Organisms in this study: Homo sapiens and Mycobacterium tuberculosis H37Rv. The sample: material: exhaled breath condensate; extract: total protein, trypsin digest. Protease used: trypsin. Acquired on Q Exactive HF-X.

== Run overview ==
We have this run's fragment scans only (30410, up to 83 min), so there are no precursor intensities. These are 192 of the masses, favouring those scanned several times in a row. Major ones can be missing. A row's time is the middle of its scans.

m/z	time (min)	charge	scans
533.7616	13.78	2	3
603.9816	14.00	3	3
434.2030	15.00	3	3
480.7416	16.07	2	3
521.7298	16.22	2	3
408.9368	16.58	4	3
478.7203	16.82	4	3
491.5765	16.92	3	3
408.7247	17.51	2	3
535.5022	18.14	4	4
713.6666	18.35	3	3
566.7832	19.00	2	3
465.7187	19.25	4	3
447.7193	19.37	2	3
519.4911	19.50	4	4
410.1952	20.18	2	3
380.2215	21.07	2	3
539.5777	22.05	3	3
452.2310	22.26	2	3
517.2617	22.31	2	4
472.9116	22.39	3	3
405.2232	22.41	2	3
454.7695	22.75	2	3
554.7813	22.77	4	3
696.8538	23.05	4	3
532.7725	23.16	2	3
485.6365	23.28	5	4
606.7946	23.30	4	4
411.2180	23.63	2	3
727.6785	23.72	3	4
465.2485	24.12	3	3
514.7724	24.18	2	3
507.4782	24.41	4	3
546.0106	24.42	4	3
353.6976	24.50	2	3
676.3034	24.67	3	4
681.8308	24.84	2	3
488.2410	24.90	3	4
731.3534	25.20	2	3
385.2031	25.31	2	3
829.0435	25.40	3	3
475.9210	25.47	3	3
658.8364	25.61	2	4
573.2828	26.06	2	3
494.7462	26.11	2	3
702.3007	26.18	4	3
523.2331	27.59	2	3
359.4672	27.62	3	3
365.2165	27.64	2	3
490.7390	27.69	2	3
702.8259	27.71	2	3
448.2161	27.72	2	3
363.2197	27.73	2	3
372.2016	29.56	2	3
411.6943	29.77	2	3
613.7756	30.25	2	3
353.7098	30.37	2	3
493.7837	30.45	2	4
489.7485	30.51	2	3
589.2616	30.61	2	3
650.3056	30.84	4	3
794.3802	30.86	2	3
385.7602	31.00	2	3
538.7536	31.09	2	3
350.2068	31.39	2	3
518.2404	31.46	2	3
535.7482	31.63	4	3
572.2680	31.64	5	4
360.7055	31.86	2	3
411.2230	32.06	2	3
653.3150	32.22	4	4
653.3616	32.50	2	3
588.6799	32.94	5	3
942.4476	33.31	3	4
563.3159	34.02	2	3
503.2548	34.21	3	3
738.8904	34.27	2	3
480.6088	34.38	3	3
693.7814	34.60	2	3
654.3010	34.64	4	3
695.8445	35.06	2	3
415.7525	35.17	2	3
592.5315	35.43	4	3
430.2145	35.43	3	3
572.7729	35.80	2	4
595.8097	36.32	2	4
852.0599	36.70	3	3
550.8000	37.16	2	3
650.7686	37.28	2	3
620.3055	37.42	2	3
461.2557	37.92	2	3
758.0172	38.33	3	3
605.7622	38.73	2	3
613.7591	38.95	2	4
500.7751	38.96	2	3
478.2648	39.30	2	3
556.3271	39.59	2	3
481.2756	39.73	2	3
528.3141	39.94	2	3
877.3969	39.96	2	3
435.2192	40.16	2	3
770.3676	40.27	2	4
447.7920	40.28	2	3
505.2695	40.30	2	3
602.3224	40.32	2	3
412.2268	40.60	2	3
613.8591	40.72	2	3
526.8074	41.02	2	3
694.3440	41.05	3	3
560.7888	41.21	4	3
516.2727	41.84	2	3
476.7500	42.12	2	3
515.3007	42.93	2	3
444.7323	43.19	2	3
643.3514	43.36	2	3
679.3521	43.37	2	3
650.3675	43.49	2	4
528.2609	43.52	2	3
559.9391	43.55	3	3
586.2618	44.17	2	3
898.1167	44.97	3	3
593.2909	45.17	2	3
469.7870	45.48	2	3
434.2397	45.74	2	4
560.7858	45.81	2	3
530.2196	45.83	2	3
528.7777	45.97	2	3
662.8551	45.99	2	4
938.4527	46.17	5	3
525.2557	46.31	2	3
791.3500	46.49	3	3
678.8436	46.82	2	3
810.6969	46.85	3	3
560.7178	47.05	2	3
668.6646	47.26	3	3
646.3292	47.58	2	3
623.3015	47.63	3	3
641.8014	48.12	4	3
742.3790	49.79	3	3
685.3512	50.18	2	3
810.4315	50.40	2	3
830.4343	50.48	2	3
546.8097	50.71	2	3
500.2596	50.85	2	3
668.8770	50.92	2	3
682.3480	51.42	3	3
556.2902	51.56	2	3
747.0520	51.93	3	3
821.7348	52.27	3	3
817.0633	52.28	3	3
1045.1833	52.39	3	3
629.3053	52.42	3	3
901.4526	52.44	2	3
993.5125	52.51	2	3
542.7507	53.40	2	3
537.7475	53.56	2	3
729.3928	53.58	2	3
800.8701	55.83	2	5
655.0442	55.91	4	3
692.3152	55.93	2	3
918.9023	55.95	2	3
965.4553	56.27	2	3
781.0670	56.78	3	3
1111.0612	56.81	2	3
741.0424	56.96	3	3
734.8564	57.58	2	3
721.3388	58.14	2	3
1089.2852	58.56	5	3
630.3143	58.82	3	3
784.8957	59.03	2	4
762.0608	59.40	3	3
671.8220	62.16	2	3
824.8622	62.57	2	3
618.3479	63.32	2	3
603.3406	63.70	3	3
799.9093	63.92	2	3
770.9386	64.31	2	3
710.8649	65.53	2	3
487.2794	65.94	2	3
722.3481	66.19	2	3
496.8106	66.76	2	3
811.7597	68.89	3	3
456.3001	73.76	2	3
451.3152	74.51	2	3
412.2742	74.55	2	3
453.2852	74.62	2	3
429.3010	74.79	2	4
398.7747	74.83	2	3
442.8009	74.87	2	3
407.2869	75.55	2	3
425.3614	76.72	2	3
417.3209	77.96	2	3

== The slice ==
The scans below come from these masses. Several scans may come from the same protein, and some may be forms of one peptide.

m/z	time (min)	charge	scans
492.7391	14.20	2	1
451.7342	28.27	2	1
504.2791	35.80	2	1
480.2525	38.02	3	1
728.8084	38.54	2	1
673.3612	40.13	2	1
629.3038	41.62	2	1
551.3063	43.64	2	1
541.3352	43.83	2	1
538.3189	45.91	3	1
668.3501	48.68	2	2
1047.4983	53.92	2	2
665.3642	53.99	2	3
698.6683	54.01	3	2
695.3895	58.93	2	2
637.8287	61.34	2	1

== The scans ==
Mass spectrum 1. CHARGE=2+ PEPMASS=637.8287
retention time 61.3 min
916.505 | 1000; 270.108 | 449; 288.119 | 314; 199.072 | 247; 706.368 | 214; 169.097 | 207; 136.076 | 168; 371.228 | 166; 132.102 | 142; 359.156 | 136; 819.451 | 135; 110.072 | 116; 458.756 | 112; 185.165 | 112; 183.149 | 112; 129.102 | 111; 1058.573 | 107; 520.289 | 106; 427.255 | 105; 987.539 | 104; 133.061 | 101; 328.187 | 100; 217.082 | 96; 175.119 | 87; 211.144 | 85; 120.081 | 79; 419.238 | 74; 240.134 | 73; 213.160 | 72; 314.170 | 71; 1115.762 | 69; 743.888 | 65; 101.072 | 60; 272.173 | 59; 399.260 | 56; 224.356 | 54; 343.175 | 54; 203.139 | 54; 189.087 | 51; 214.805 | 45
Sequences that fit:
#1 DTAAPLWTFPR	0.99
Fragment assignments:
| m/z | ion |
|---|---|
| 120.081 | immonium F |
| 169.097 | internal AP |
| 175.119 | y1 |
| 183.149 | internal PL-CO |
| 189.087 | a2 |
| 199.072 | b2-H2O |
| 211.144 | internal PL |
| 217.082 | b2 |
| 240.134 | internal AAP |
| 270.108 | b3-H2O |
| 272.173 | y2 |
| 288.119 | b3 |
| 359.156 | b4 |
| 419.238 | y3 |
| 458.756 | y7 2+ |
| 520.289 | y4 |
| 706.368 | y5 |
| 819.451 | y6 |
| 916.505 | y7 |
| 987.539 | y8 |
| 1058.573 | y9 |

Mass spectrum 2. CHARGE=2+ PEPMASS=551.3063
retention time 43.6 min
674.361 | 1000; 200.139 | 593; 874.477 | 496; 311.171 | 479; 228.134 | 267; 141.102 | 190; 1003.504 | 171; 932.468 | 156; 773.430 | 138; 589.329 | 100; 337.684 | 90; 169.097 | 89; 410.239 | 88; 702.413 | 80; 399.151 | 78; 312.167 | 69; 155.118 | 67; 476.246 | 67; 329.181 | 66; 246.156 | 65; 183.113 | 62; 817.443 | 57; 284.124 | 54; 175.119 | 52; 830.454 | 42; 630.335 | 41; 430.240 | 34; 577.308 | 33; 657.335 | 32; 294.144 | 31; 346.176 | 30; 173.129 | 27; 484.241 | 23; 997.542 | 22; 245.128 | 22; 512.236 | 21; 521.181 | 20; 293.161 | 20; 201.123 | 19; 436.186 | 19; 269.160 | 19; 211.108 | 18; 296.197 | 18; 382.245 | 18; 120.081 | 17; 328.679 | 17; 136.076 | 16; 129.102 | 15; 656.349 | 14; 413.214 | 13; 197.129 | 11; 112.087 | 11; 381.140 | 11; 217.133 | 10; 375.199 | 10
Sequences that fit:
#1 NITVPFTPGR	0.99
Fragment assignments:
| m/z | ion |
|---|---|
| 112.087 | immonium R-NH3 |
| 120.081 | immonium F |
| 173.129 | internal TV-CO |
| 175.119 | y1 |
| 183.113 | internal TV-H2O |
| 197.129 | internal VP |
| 200.139 | a2 |
| 201.123 | internal TV |
| 211.108 | b2-NH3 |
| 217.133 | internal PF-CO |
| 228.134 | b2 |
| 245.128 | internal PF |
| 311.171 | b3-H2O |
| 312.167 | y3-NH3 |
| 328.679 | y6-H2O 2+ |
| 329.181 | b3 |
| 337.684 | y6 2+ |
| 346.176 | internal PFT |
| 410.239 | b4-H2O |
| 413.214 | y4-NH3 |
| 430.240 | y4 |
| 577.308 | y5 |
| 656.349 | y6-H2O |
| 657.335 | y6-NH3 |
| 674.361 | y6 |
| 874.477 | y8 |

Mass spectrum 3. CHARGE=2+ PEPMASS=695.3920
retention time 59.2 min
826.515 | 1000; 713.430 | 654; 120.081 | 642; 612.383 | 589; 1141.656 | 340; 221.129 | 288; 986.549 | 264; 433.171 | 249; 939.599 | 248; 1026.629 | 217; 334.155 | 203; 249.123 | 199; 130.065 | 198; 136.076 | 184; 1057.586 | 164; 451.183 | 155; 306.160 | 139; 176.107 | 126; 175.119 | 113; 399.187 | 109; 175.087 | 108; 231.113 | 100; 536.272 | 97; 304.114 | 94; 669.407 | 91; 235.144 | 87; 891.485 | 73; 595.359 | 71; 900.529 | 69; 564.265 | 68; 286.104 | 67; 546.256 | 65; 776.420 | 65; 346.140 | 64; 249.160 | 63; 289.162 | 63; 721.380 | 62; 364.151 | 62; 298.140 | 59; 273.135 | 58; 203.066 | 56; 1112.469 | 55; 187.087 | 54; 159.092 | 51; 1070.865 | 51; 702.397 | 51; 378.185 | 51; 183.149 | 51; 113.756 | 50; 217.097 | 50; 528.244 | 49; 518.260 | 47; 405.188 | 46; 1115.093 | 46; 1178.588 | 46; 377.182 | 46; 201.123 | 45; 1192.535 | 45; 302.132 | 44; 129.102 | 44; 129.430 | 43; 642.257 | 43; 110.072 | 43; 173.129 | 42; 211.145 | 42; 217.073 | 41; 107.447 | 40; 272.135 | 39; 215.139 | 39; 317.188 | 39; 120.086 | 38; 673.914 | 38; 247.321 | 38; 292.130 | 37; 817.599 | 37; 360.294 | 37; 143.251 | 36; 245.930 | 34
Sequences that fit:
#1 FTDSIITPLINR	0.99
Fragment assignments:
| m/z | ion |
|---|---|
| 120.081 | immonium F |
| 173.129 | internal SI-CO |
| 175.119 | y1 |
| 183.149 | internal PL-CO |
| 201.123 | internal SI |
| 203.066 | internal DS |
| 211.145 | internal PL |
| 215.139 | internal IT |
| 221.129 | a2 |
| 231.113 | b2-H2O |
| 249.123 | b2 |
| 272.135 | y2-NH3 |
| 286.104 | internal TDS-H2O |
| 289.162 | y2 |
| 304.114 | internal TDS |
| 346.140 | b3-H2O |
| 364.151 | b3 |
| 433.171 | b4-H2O |
| 451.183 | b4 |
| 536.272 | a5 |
| 546.256 | b5-H2O |
| 564.265 | b5 |
| 595.359 | y5-NH3 |
| 612.383 | y5 |
| 713.430 | y6 |
| 826.515 | y7 |
| 939.599 | y8 |
| 1026.629 | y9 |
| 1141.656 | y10 |

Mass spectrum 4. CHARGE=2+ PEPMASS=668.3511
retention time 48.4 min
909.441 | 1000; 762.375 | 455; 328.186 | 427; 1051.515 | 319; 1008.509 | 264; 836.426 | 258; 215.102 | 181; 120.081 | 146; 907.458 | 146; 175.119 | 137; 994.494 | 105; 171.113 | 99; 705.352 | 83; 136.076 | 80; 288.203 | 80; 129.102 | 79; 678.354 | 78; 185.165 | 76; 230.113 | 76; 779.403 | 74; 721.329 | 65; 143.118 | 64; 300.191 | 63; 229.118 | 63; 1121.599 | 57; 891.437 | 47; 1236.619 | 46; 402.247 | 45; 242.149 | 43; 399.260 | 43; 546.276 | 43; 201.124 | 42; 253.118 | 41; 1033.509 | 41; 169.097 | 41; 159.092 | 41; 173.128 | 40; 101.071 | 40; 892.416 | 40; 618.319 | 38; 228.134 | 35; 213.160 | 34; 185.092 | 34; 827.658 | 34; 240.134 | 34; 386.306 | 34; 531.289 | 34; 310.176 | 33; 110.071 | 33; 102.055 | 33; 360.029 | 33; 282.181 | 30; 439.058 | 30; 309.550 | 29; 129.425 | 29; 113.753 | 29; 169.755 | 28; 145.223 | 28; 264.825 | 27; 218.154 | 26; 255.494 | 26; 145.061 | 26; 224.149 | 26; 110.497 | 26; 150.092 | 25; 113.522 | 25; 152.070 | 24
Sequences that fit:
#1 VDLVFGSNSELR	0.99
Fragment assignments:
| m/z | ion |
|---|---|
| 102.055 | immonium E |
| 120.081 | immonium F |
| 145.061 | internal GS |
| 175.119 | y1 |
| 185.165 | internal LV-CO |
| 201.124 | internal DL-CO |
| 213.160 | internal LV |
| 215.102 | b2 |
| 229.118 | internal DL |
| 288.203 | y2 |
| 300.191 | a3 |
| 310.176 | b3-H2O |
| 328.186 | b3 |
| 618.319 | y5 |
| 705.352 | y6 |
| 762.375 | y7 |
| 891.437 | y8-H2O |
| 892.416 | y8-NH3 |
| 909.441 | y8 |
| 1008.509 | y9 |
| 1121.599 | y10 |
| 1236.619 | y11 |

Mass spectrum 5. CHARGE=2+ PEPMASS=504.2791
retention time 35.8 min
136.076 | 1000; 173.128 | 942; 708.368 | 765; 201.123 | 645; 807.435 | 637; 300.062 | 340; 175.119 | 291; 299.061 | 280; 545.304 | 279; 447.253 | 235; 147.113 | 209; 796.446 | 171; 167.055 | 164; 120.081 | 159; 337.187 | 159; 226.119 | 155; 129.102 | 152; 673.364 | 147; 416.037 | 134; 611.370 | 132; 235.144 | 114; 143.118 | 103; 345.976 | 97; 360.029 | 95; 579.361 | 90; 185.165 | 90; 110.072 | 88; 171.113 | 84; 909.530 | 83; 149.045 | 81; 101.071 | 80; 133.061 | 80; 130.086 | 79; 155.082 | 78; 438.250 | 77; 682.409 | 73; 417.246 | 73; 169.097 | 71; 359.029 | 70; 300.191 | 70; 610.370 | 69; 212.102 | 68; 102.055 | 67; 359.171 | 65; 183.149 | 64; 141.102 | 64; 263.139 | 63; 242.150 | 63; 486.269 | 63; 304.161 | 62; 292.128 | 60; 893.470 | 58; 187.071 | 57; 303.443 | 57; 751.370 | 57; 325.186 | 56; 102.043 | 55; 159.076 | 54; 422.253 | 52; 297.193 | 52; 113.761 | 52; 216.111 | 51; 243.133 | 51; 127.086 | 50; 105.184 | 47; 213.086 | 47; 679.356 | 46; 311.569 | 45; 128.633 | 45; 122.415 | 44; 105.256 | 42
Sequences that fit:
#1 SLVYQLER	0.99
Fragment assignments:
| m/z | ion |
|---|---|
| 101.071 | immonium Q |
| 102.055 | immonium E |
| 136.076 | immonium Y |
| 173.128 | a2 |
| 175.119 | y1 |
| 201.123 | b2 |
| 235.144 | internal VY-CO |
| 242.150 | internal QL |
| 243.133 | internal LE |
| 263.139 | internal VY |
| 292.128 | internal YQ |
| 300.191 | b3 |
| 304.161 | y2 |
| 417.246 | y3 |
| 545.304 | y4 |
| 708.368 | y5 |
| 807.435 | y6 |

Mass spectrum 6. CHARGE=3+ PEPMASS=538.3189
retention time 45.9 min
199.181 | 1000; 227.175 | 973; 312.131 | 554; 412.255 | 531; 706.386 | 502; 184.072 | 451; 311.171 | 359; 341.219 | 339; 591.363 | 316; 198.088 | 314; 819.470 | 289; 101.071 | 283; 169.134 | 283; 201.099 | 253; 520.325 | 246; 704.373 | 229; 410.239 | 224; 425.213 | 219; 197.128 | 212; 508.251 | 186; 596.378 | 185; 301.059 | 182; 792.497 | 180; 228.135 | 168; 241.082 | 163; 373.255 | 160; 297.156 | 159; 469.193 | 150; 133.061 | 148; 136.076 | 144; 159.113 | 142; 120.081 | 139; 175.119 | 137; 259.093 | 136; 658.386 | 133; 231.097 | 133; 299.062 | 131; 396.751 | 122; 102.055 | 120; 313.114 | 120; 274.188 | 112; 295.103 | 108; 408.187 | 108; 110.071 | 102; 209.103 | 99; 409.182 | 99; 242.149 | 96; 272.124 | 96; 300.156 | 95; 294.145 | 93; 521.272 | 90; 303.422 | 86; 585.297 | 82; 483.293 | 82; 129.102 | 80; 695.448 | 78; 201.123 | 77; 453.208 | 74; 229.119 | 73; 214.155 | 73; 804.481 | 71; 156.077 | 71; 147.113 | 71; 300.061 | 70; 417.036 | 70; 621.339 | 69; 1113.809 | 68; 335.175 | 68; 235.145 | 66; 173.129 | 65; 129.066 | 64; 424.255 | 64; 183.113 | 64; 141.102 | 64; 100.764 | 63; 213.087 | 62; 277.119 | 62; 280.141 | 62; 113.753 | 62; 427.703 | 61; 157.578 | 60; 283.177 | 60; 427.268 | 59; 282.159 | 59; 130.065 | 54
Sequences that fit:
#1 AHAEVITVPVLAPPAK	0.99
Fragment assignments:
| m/z | ion |
|---|---|
| 102.055 | immonium E |
| 110.071 | immonium H |
| 129.102 | y1-H2O |
| 147.113 | y1 |
| 201.123 | y2-NH3 |
| 209.103 | b2 |
| 242.149 | y5 2+ |
| 280.141 | b3 |
| 311.171 | b6 2+ |
| 396.751 | y8 2+ |
| 409.182 | b4 |
| 412.255 | y4 |
| 483.293 | y5 |
| 508.251 | b5 |
| 596.378 | y6 |
| 621.339 | b6 |
| 695.448 | y7 |
| 704.373 | b7-H2O |
| 792.497 | y8 |
Looks chimeric with: EELDAFVVR (2+), giving y1 175.119, b2 259.093, y2 274.188, y3 373.255, y4 520.325, y5 591.363, y6 706.386, y7 819.470

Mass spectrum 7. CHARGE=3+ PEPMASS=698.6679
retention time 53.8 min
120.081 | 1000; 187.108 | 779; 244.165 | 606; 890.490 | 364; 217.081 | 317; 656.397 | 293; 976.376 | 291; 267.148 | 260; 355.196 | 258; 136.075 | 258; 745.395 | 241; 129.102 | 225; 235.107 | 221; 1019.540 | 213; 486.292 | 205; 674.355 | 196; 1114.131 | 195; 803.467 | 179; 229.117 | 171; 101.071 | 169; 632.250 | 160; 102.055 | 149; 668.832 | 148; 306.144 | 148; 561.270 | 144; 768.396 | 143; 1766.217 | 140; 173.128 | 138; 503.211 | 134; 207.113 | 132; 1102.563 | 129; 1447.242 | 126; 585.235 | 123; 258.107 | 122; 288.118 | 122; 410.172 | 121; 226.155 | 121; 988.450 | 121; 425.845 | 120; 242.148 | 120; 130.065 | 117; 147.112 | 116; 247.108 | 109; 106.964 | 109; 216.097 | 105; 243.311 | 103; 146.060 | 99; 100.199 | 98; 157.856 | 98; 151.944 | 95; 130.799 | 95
Sequences that fit:
#1 TDASQEQTDVESFAVLEPK	0.99
Fragment assignments:
| m/z | ion |
|---|---|
| 101.071 | immonium Q |
| 102.055 | immonium E |
| 120.081 | immonium F |
| 129.102 | y1-H2O |
| 147.112 | y1 |
| 187.108 | y3 2+ |
| 207.113 | internal SF-CO |
| 216.097 | internal SQ |
| 217.081 | b2 |
| 226.155 | y2-H2O |
| 229.117 | internal VE |
| 235.107 | internal SF |
| 244.165 | y2 |
| 258.107 | internal QE |
| 288.118 | b3 |
| 306.144 | internal SFA |
| 355.196 | y3-H2O |
| 486.292 | y4 |
| 503.211 | b5 |
| 632.250 | b6 |
| 656.397 | y6 |
| 803.467 | y7 |
| 890.490 | y8 |
| 976.376 | b9 |
| 988.450 | y18-NH3 2+ |
| 1019.540 | y9 |

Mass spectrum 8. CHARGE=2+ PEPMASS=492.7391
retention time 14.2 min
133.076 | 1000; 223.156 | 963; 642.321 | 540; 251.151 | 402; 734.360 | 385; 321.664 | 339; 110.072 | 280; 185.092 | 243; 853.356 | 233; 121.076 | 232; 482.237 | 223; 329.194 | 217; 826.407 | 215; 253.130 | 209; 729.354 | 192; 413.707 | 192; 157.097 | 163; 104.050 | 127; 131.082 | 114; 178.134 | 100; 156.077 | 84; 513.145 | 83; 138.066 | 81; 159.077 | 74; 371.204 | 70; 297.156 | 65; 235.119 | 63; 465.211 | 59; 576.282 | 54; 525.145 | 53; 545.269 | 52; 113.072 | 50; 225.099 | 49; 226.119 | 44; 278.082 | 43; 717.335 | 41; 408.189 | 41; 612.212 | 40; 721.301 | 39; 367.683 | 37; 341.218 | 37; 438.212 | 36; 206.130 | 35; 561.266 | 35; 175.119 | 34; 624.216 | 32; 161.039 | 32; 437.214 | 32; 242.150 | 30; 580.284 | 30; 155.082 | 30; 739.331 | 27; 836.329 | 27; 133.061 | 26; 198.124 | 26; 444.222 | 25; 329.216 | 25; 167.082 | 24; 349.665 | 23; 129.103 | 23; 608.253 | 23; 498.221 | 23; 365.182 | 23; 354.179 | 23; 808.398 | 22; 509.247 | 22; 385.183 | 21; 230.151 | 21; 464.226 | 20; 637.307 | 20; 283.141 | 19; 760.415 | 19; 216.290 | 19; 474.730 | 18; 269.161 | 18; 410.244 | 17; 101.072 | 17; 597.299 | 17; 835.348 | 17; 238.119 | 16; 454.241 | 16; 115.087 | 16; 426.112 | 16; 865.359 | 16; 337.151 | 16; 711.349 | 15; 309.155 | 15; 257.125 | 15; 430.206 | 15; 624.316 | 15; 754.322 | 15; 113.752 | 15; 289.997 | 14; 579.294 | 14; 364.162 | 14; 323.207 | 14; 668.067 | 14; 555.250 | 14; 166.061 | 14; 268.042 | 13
Sequences that fit:
#1 GTPSPTDGPR	0.99
Fragment assignments:
| m/z | ion |
|---|---|
| 131.082 | a2 |
| 159.077 | b2 |
| 175.119 | y1 |
| 238.119 | b3-H2O |
| 321.664 | y6 2+ |
| 329.194 | y3 |
| 365.182 | y7 2+ |
| 413.707 | y8 2+ |
| 444.222 | y4 |
| 464.226 | y9 2+ |
| 498.221 | internal PSPTD |
| 545.269 | y5 |
| 624.316 | y6-H2O |
| 642.321 | y6 |
| 711.349 | y7-H2O |
| 729.354 | y7 |
| 808.398 | y8-H2O |
| 826.407 | y8 |

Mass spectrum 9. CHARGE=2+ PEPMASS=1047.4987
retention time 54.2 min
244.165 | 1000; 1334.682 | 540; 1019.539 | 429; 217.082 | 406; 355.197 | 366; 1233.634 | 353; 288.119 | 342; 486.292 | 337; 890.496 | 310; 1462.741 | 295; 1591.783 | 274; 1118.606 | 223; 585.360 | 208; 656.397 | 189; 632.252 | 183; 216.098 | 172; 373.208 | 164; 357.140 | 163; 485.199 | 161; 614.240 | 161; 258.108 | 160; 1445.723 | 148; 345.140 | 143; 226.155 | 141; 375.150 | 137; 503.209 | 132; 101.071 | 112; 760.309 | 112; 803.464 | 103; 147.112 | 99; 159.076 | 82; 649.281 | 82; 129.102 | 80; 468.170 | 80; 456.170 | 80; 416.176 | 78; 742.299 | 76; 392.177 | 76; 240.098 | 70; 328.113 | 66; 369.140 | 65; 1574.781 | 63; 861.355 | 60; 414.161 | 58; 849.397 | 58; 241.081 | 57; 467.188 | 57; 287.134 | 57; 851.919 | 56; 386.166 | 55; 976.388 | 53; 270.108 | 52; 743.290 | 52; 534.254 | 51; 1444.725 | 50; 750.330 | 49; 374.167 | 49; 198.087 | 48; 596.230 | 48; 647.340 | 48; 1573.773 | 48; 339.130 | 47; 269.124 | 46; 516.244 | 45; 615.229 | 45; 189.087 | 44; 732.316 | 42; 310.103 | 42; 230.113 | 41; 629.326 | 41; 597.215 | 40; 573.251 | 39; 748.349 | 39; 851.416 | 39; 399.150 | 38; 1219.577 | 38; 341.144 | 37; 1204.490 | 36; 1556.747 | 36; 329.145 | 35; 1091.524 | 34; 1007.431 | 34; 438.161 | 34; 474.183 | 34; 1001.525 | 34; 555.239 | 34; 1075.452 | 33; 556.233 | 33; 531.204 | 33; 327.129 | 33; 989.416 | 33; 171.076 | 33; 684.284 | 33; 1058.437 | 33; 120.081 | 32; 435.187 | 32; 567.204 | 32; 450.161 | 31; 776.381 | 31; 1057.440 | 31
Same neutral mass as scan 7, in a different charge state and at about the same time. Recurring here: that scan's b9, y1, y2, y4, y6, y7, y8 and y9.
Sequences that fit:
#1 TDASQEQTDVESFAVLEPK	0.99
Fragment assignments:
| m/z | ion |
|---|---|
| 101.071 | immonium Q |
| 120.081 | immonium F |
| 129.102 | y1-H2O |
| 147.112 | y1 |
| 159.076 | internal AS |
| 189.087 | a2 |
| 198.087 | internal SQ-H2O |
| 216.098 | internal SQ |
| 217.082 | b2 |
| 226.155 | y2-H2O |
| 230.113 | internal QT |
| 240.098 | internal QE-H2O |
| 244.165 | y2 |
| 258.108 | internal QE |
| 269.124 | internal ASQ-H2O |
| 270.108 | b3-H2O |
| 287.134 | internal ASQ |
| 288.119 | b3 |
| 327.129 | internal SQE-H2O |
| 345.140 | internal SQE |
| 355.197 | y3-H2O |
| 357.140 | b4-H2O |
| 373.208 | y3 |
| 375.150 | b4 |
| 386.166 | internal QEQ |
| 416.176 | internal ASQE |
| 435.187 | internal ESFA |
| 474.183 | internal EQTD |
| 485.199 | b5-H2O |
| 486.292 | y4 |
| 503.209 | b5 |
| 585.360 | y5 |
| 614.240 | b6-H2O |
| 615.229 | b6-NH3 |
| 632.252 | b6 |
| 656.397 | y6 |
| 732.316 | a7 |
| 742.299 | b7-H2O |
| 743.290 | b7-NH3 |
| 760.309 | b7 |
| 803.464 | y7 |
| 851.416 | y15-H2O 2+ |
| 851.919 | y15-NH3 2+ |
| 861.355 | b8 |
| 890.496 | y8 |
| 976.388 | b9 |
| 1001.525 | y9-H2O |
| 1019.539 | y9 |
| 1057.440 | b10-H2O |
| 1058.437 | b10-H2O iso1 |
| 1075.452 | b10 |
| 1118.606 | y10 |
| 1204.490 | b11 |
| 1233.634 | y11 |
| 1334.682 | y12 |
| 1444.725 | y13-H2O |
| 1445.723 | y13-NH3 |
| 1462.741 | y13 |
| 1573.773 | y14-H2O |
| 1574.781 | y14-H2O iso1 |
| 1591.783 | y14 |

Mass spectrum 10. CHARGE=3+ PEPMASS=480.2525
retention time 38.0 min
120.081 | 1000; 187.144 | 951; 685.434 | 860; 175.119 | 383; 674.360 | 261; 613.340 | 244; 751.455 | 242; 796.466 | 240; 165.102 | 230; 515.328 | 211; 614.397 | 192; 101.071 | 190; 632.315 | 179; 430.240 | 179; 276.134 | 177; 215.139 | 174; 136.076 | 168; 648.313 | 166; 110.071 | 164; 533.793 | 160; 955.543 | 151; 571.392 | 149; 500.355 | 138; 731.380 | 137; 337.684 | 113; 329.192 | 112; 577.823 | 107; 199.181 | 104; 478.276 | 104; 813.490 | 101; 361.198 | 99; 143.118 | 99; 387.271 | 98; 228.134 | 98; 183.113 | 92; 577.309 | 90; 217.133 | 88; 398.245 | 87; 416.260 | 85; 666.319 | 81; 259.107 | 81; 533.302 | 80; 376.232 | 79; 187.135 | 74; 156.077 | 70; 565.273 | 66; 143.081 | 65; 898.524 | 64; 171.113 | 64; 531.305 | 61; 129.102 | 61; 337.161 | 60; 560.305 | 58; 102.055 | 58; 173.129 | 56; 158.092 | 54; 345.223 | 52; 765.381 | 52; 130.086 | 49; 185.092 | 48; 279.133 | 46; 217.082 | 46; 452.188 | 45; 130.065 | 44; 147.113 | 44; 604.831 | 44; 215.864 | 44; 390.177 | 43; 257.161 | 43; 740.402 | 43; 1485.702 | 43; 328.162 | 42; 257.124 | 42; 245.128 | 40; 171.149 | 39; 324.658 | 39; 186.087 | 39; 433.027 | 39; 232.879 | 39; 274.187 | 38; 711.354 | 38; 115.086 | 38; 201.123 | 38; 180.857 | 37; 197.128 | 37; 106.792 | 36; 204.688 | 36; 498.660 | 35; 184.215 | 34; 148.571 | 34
Compared with scan 2, the neutral mass is about 337.14 Da heavier. The peaks in common include scan 2's y1, y4, y5, y6 and y6 2+. Shifted by that mass: scan 2's b2 to 565.273 (b6 here), b3 to 666.319 (b7 here).
Sequences that fit:
#1 AAGHN[Deamidated]ITVPFTPGR	0.99
Fragment assignments:
| m/z | ion |
|---|---|
| 110.071 | immonium H |
| 115.086 | a2 |
| 120.081 | immonium F |
| 143.081 | b2 |
| 158.092 | y1-NH3 |
| 165.102 | y3 2+ |
| 175.119 | y1 |
| 324.658 | b7-H2O 2+ |
| 329.192 | y3 |
| 337.161 | b4 |
| 337.684 | y6 2+ |
| 430.240 | y4 |
| 452.188 | b5 |
| 565.273 | b6 |
| 577.309 | y5 |
| 648.313 | b7-H2O |
| 666.319 | b7 |
| 674.360 | y6 |
| 765.381 | b8 |

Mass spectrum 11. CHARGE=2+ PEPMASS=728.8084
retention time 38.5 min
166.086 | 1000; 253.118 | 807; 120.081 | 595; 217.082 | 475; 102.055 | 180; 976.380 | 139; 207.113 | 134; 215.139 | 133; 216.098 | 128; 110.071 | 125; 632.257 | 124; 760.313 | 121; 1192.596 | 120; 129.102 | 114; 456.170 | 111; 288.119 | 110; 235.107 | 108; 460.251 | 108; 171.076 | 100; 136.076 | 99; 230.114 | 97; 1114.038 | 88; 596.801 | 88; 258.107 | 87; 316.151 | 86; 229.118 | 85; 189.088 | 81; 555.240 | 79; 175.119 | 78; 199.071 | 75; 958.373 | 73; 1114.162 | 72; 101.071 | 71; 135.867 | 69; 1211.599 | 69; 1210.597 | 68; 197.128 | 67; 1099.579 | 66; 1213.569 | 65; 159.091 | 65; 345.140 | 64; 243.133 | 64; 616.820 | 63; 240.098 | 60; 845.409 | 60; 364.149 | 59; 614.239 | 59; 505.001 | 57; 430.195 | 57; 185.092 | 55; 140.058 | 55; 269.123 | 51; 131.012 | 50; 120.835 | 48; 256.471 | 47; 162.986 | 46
Relative to scan 7, this peptide measures about 637.38 Da lighter. Recurring here: that scan's b2, b3, b6 and b9. Moved by the same mass: scan 7's y7 to 166.086 (y1 here), y8 to 253.118 (y2 here).
Sequences that fit:
#1 TDASQEQTDVESF	0.99
Fragment assignments:
| m/z | ion |
|---|---|
| 101.071 | immonium Q |
| 102.055 | immonium E |
| 120.081 | immonium F |
| 166.086 | y1 |
| 189.088 | a2 |
| 199.071 | b2-H2O |
| 216.098 | internal SQ |
| 217.082 | b2 |
| 229.118 | internal VE |
| 230.114 | internal QT |
| 235.107 | y2-H2O |
| 240.098 | internal QE-H2O |
| 253.118 | y2 |
| 258.107 | internal QE |
| 288.119 | b3 |
| 316.151 | internal TDV |
| 345.140 | internal SQE |
| 364.149 | y3-H2O |
| 614.239 | b6-H2O |
| 632.257 | b6 |
| 760.313 | b7 |
| 958.373 | b9-H2O |
| 976.380 | b9 |

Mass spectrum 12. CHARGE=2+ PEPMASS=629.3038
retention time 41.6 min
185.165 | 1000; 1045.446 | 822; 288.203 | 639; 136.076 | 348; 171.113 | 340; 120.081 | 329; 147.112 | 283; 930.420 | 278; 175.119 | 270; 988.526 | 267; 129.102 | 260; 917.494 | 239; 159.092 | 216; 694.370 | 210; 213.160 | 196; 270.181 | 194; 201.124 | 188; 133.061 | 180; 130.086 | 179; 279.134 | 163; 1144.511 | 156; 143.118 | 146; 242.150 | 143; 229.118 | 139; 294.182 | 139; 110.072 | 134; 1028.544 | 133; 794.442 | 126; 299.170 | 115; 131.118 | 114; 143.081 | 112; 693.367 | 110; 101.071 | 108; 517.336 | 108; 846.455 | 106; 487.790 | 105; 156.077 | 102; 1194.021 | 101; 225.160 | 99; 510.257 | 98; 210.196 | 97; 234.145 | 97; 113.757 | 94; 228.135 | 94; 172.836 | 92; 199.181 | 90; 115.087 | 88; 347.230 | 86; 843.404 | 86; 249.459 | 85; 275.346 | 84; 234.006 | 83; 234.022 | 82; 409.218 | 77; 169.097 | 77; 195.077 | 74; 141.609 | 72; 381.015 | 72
Sequences that fit:
#1 IVDGSEFSEFK	0.95
Fragment assignments:
| m/z | ion |
|---|---|
| 120.081 | immonium F |
| 129.102 | y1-H2O |
| 130.086 | y1-NH3 |
| 147.112 | y1 |
| 185.165 | a2 |
| 213.160 | b2 |
| 294.182 | y2 |
| 510.257 | y4 |
| 930.420 | y8 |
| 1045.446 | y9 |
| 1144.511 | y10 |
Looks chimeric with: LGVAADDVAVISK (2+), giving b2 171.113, y2 234.145, b3 270.181, y3 347.230, y5 517.336, y8 846.455, y9 917.494, y10 988.526

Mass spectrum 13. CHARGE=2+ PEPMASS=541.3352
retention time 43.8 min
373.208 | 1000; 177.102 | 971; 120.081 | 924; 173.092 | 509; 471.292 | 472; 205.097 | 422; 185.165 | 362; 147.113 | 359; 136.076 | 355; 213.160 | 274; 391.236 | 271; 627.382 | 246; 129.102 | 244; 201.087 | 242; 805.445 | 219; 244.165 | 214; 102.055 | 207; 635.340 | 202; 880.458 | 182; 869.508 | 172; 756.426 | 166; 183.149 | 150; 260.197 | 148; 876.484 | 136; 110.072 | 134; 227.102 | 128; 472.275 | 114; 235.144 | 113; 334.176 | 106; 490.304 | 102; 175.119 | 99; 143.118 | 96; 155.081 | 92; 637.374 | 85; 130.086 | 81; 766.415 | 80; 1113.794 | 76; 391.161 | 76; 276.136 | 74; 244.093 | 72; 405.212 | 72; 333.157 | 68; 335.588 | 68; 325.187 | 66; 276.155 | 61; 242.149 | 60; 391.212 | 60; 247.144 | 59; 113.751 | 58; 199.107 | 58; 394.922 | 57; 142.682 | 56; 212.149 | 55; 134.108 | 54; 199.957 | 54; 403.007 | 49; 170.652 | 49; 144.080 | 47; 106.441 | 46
Sequences that fit: unidentified
A peptide near this m/z would explain some peaks: GFAGLYVPEK (2+), giving y1 147.113, b2 205.097, b3 276.136, y2 276.155, b4 333.157, y3 373.208, y4 472.275, y5 635.340, y7 805.445, y8 876.484

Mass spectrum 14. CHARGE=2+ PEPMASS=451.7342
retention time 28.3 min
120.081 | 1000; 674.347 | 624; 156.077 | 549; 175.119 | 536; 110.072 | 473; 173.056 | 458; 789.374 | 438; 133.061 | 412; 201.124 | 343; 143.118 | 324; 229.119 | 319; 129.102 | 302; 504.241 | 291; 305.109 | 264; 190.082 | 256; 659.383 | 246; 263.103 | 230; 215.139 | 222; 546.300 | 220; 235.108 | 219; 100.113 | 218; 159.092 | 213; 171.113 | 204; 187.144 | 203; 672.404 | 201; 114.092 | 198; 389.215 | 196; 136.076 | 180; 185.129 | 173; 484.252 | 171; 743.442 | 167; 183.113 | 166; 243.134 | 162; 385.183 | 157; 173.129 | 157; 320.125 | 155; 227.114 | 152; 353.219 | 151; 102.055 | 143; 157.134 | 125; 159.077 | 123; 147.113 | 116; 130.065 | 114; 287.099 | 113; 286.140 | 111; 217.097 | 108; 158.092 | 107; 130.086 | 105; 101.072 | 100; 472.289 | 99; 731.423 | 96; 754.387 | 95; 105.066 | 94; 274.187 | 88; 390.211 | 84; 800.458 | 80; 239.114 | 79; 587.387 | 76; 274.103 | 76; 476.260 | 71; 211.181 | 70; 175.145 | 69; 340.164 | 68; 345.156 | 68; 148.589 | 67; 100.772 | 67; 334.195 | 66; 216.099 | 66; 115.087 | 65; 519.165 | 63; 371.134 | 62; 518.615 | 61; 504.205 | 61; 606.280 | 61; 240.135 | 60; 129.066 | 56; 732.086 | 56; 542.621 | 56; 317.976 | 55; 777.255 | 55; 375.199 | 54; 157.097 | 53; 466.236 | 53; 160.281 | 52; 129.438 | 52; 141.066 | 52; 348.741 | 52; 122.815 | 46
Sequences that fit:
#1 LDGLDVDR	0.99
Fragment assignments:
| m/z | ion |
|---|---|
| 158.092 | y1-NH3 |
| 175.119 | y1 |
| 201.124 | a2 |
| 229.119 | b2 |
| 286.140 | b3 |
| 389.215 | y3 |
| 504.241 | y4 |
| 674.347 | y6 |
| 789.374 | y7 |

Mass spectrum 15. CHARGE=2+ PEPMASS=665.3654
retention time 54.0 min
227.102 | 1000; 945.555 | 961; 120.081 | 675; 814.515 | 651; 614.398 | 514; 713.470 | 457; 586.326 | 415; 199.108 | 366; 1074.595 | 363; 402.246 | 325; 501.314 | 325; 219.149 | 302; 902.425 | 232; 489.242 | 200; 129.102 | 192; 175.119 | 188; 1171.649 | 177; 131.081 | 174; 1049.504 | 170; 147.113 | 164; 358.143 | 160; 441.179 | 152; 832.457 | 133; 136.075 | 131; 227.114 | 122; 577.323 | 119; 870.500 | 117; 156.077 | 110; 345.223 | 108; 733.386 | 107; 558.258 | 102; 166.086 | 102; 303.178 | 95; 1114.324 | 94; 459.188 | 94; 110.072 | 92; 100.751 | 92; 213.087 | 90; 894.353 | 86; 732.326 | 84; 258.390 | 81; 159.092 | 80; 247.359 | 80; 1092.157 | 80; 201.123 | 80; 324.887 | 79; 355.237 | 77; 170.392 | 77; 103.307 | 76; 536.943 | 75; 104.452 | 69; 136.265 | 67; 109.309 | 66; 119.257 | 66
Sequences that fit:
#1 SAPEMTVLVGGLR	0.99
Fragment assignments:
| m/z | ion |
|---|---|
| 131.081 | a2 |
| 175.119 | y1 |
| 199.108 | internal PE-CO |
| 201.123 | internal TV |
| 227.102 | internal PE |
| 345.223 | y3 |
| 358.143 | internal PEM |
| 402.246 | y4 |
| 459.188 | internal PEMT |
| 501.314 | y5 |
| 558.258 | internal PEMTV |
| 577.323 | y11-H2O 2+ |
| 586.326 | y11 2+ |
| 614.398 | y6 |
| 713.470 | y7 |
| 814.515 | y8 |
| 945.555 | y9 |
| 1074.595 | y10 |
| 1171.649 | y11 |

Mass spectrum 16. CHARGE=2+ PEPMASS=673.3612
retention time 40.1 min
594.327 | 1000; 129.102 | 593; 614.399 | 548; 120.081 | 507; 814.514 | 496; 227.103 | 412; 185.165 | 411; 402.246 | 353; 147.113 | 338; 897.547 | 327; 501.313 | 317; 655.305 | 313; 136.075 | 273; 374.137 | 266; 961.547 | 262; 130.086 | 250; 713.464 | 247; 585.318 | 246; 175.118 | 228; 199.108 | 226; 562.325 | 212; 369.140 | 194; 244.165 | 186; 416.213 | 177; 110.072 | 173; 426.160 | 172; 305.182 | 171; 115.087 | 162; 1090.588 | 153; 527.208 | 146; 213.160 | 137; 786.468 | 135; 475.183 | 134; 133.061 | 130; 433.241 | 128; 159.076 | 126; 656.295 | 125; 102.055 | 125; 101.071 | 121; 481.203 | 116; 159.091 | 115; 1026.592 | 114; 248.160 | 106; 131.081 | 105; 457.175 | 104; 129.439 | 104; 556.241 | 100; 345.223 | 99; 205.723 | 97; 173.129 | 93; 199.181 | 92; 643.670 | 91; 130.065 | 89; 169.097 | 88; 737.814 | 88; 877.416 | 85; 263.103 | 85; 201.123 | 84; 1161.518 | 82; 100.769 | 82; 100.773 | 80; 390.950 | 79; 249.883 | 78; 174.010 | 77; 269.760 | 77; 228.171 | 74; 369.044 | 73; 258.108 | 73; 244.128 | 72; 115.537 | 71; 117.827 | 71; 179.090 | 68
Relative to scan 15, the neutral mass is about 15.99 Da heavier. Shared peaks include scan 15's y1, y3, y4, y5, y6, y7 and y8. Moved by the same mass, divided by the ion's charge: scan 15's y9 to 961.547, y10 to 1090.588, y11 2+ to 594.327.
Sequences that fit:
#1 SAPEM[Oxidation]TVLVGGLR	0.99
Fragment assignments:
| m/z | ion |
|---|---|
| 102.055 | immonium E |
| 131.081 | a2 |
| 159.076 | b2 |
| 175.118 | y1 |
| 345.223 | y3 |
| 374.137 | internal PEM[Oxidation] |
| 402.246 | y4 |
| 475.183 | internal PEM[Oxidation]T |
| 501.313 | y5 |
| 562.325 | y11-CH4SO 2+ |
| 585.318 | y11-H2O 2+ |
| 594.327 | y11 2+ |
| 614.399 | y6 |
| 713.464 | y7 |
| 814.514 | y8 |
| 897.547 | y9-CH4SO |
| 961.547 | y9 |
| 1026.592 | y10-CH4SO |
| 1090.588 | y10 |

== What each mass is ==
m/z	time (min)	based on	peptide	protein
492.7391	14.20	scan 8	GTPSPTDGPR	mscL
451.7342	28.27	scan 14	LDGLDVDR	Probable transposase fusion protein (O53377)
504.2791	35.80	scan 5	SLVYQLER	Rv2567 (or a close relative)
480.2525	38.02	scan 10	AAGHN[Deamidated]ITVPFTPGR	katG
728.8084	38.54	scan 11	TDASQEQTDVESF	katG
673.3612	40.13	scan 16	SAPEM[Oxidation]TVLVGGLR	katG
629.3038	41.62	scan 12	IVDGSEFSEFK	accD1
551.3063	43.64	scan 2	NITVPFTPGR	katG
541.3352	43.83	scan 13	unknown	-
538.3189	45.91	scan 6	AHAEVITVPVLAPPAK	Rv2567 (or a close relative)
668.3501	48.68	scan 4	VDLVFGSNSELR	katG
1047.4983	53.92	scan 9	TDASQEQTDVESFAVLEPK	katG
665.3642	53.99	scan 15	SAPEMTVLVGGLR	katG
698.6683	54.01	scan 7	TDASQEQTDVESFAVLEPK	katG
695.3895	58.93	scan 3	FTDSIITPLINR	mscL
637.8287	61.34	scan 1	DTAAPLWTFPR	Rv0493c

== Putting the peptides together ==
- Scans 2, 4, 7, 9, 10, 11, 15 and 16: 6 peptides of Catalase-peroxidase (katG, P9WIE5). These scans cover residues 558-590, 620-632 and 694-705 of its 740 residues.
- Scans 3 and 8: 2 peptides of Large-conductance mechanosensitive channel (mscL, P9WJN5). These scans cover residues 34-45 and 136-145 of its 151 residues.
- Scans 5 and 6: 2 peptides of Uncharacterized protein Rv2567 (Rv2567, P9WL97). These scans cover residues 513-528 and 786-793 of its 884 residues. Each could also come from a close relative.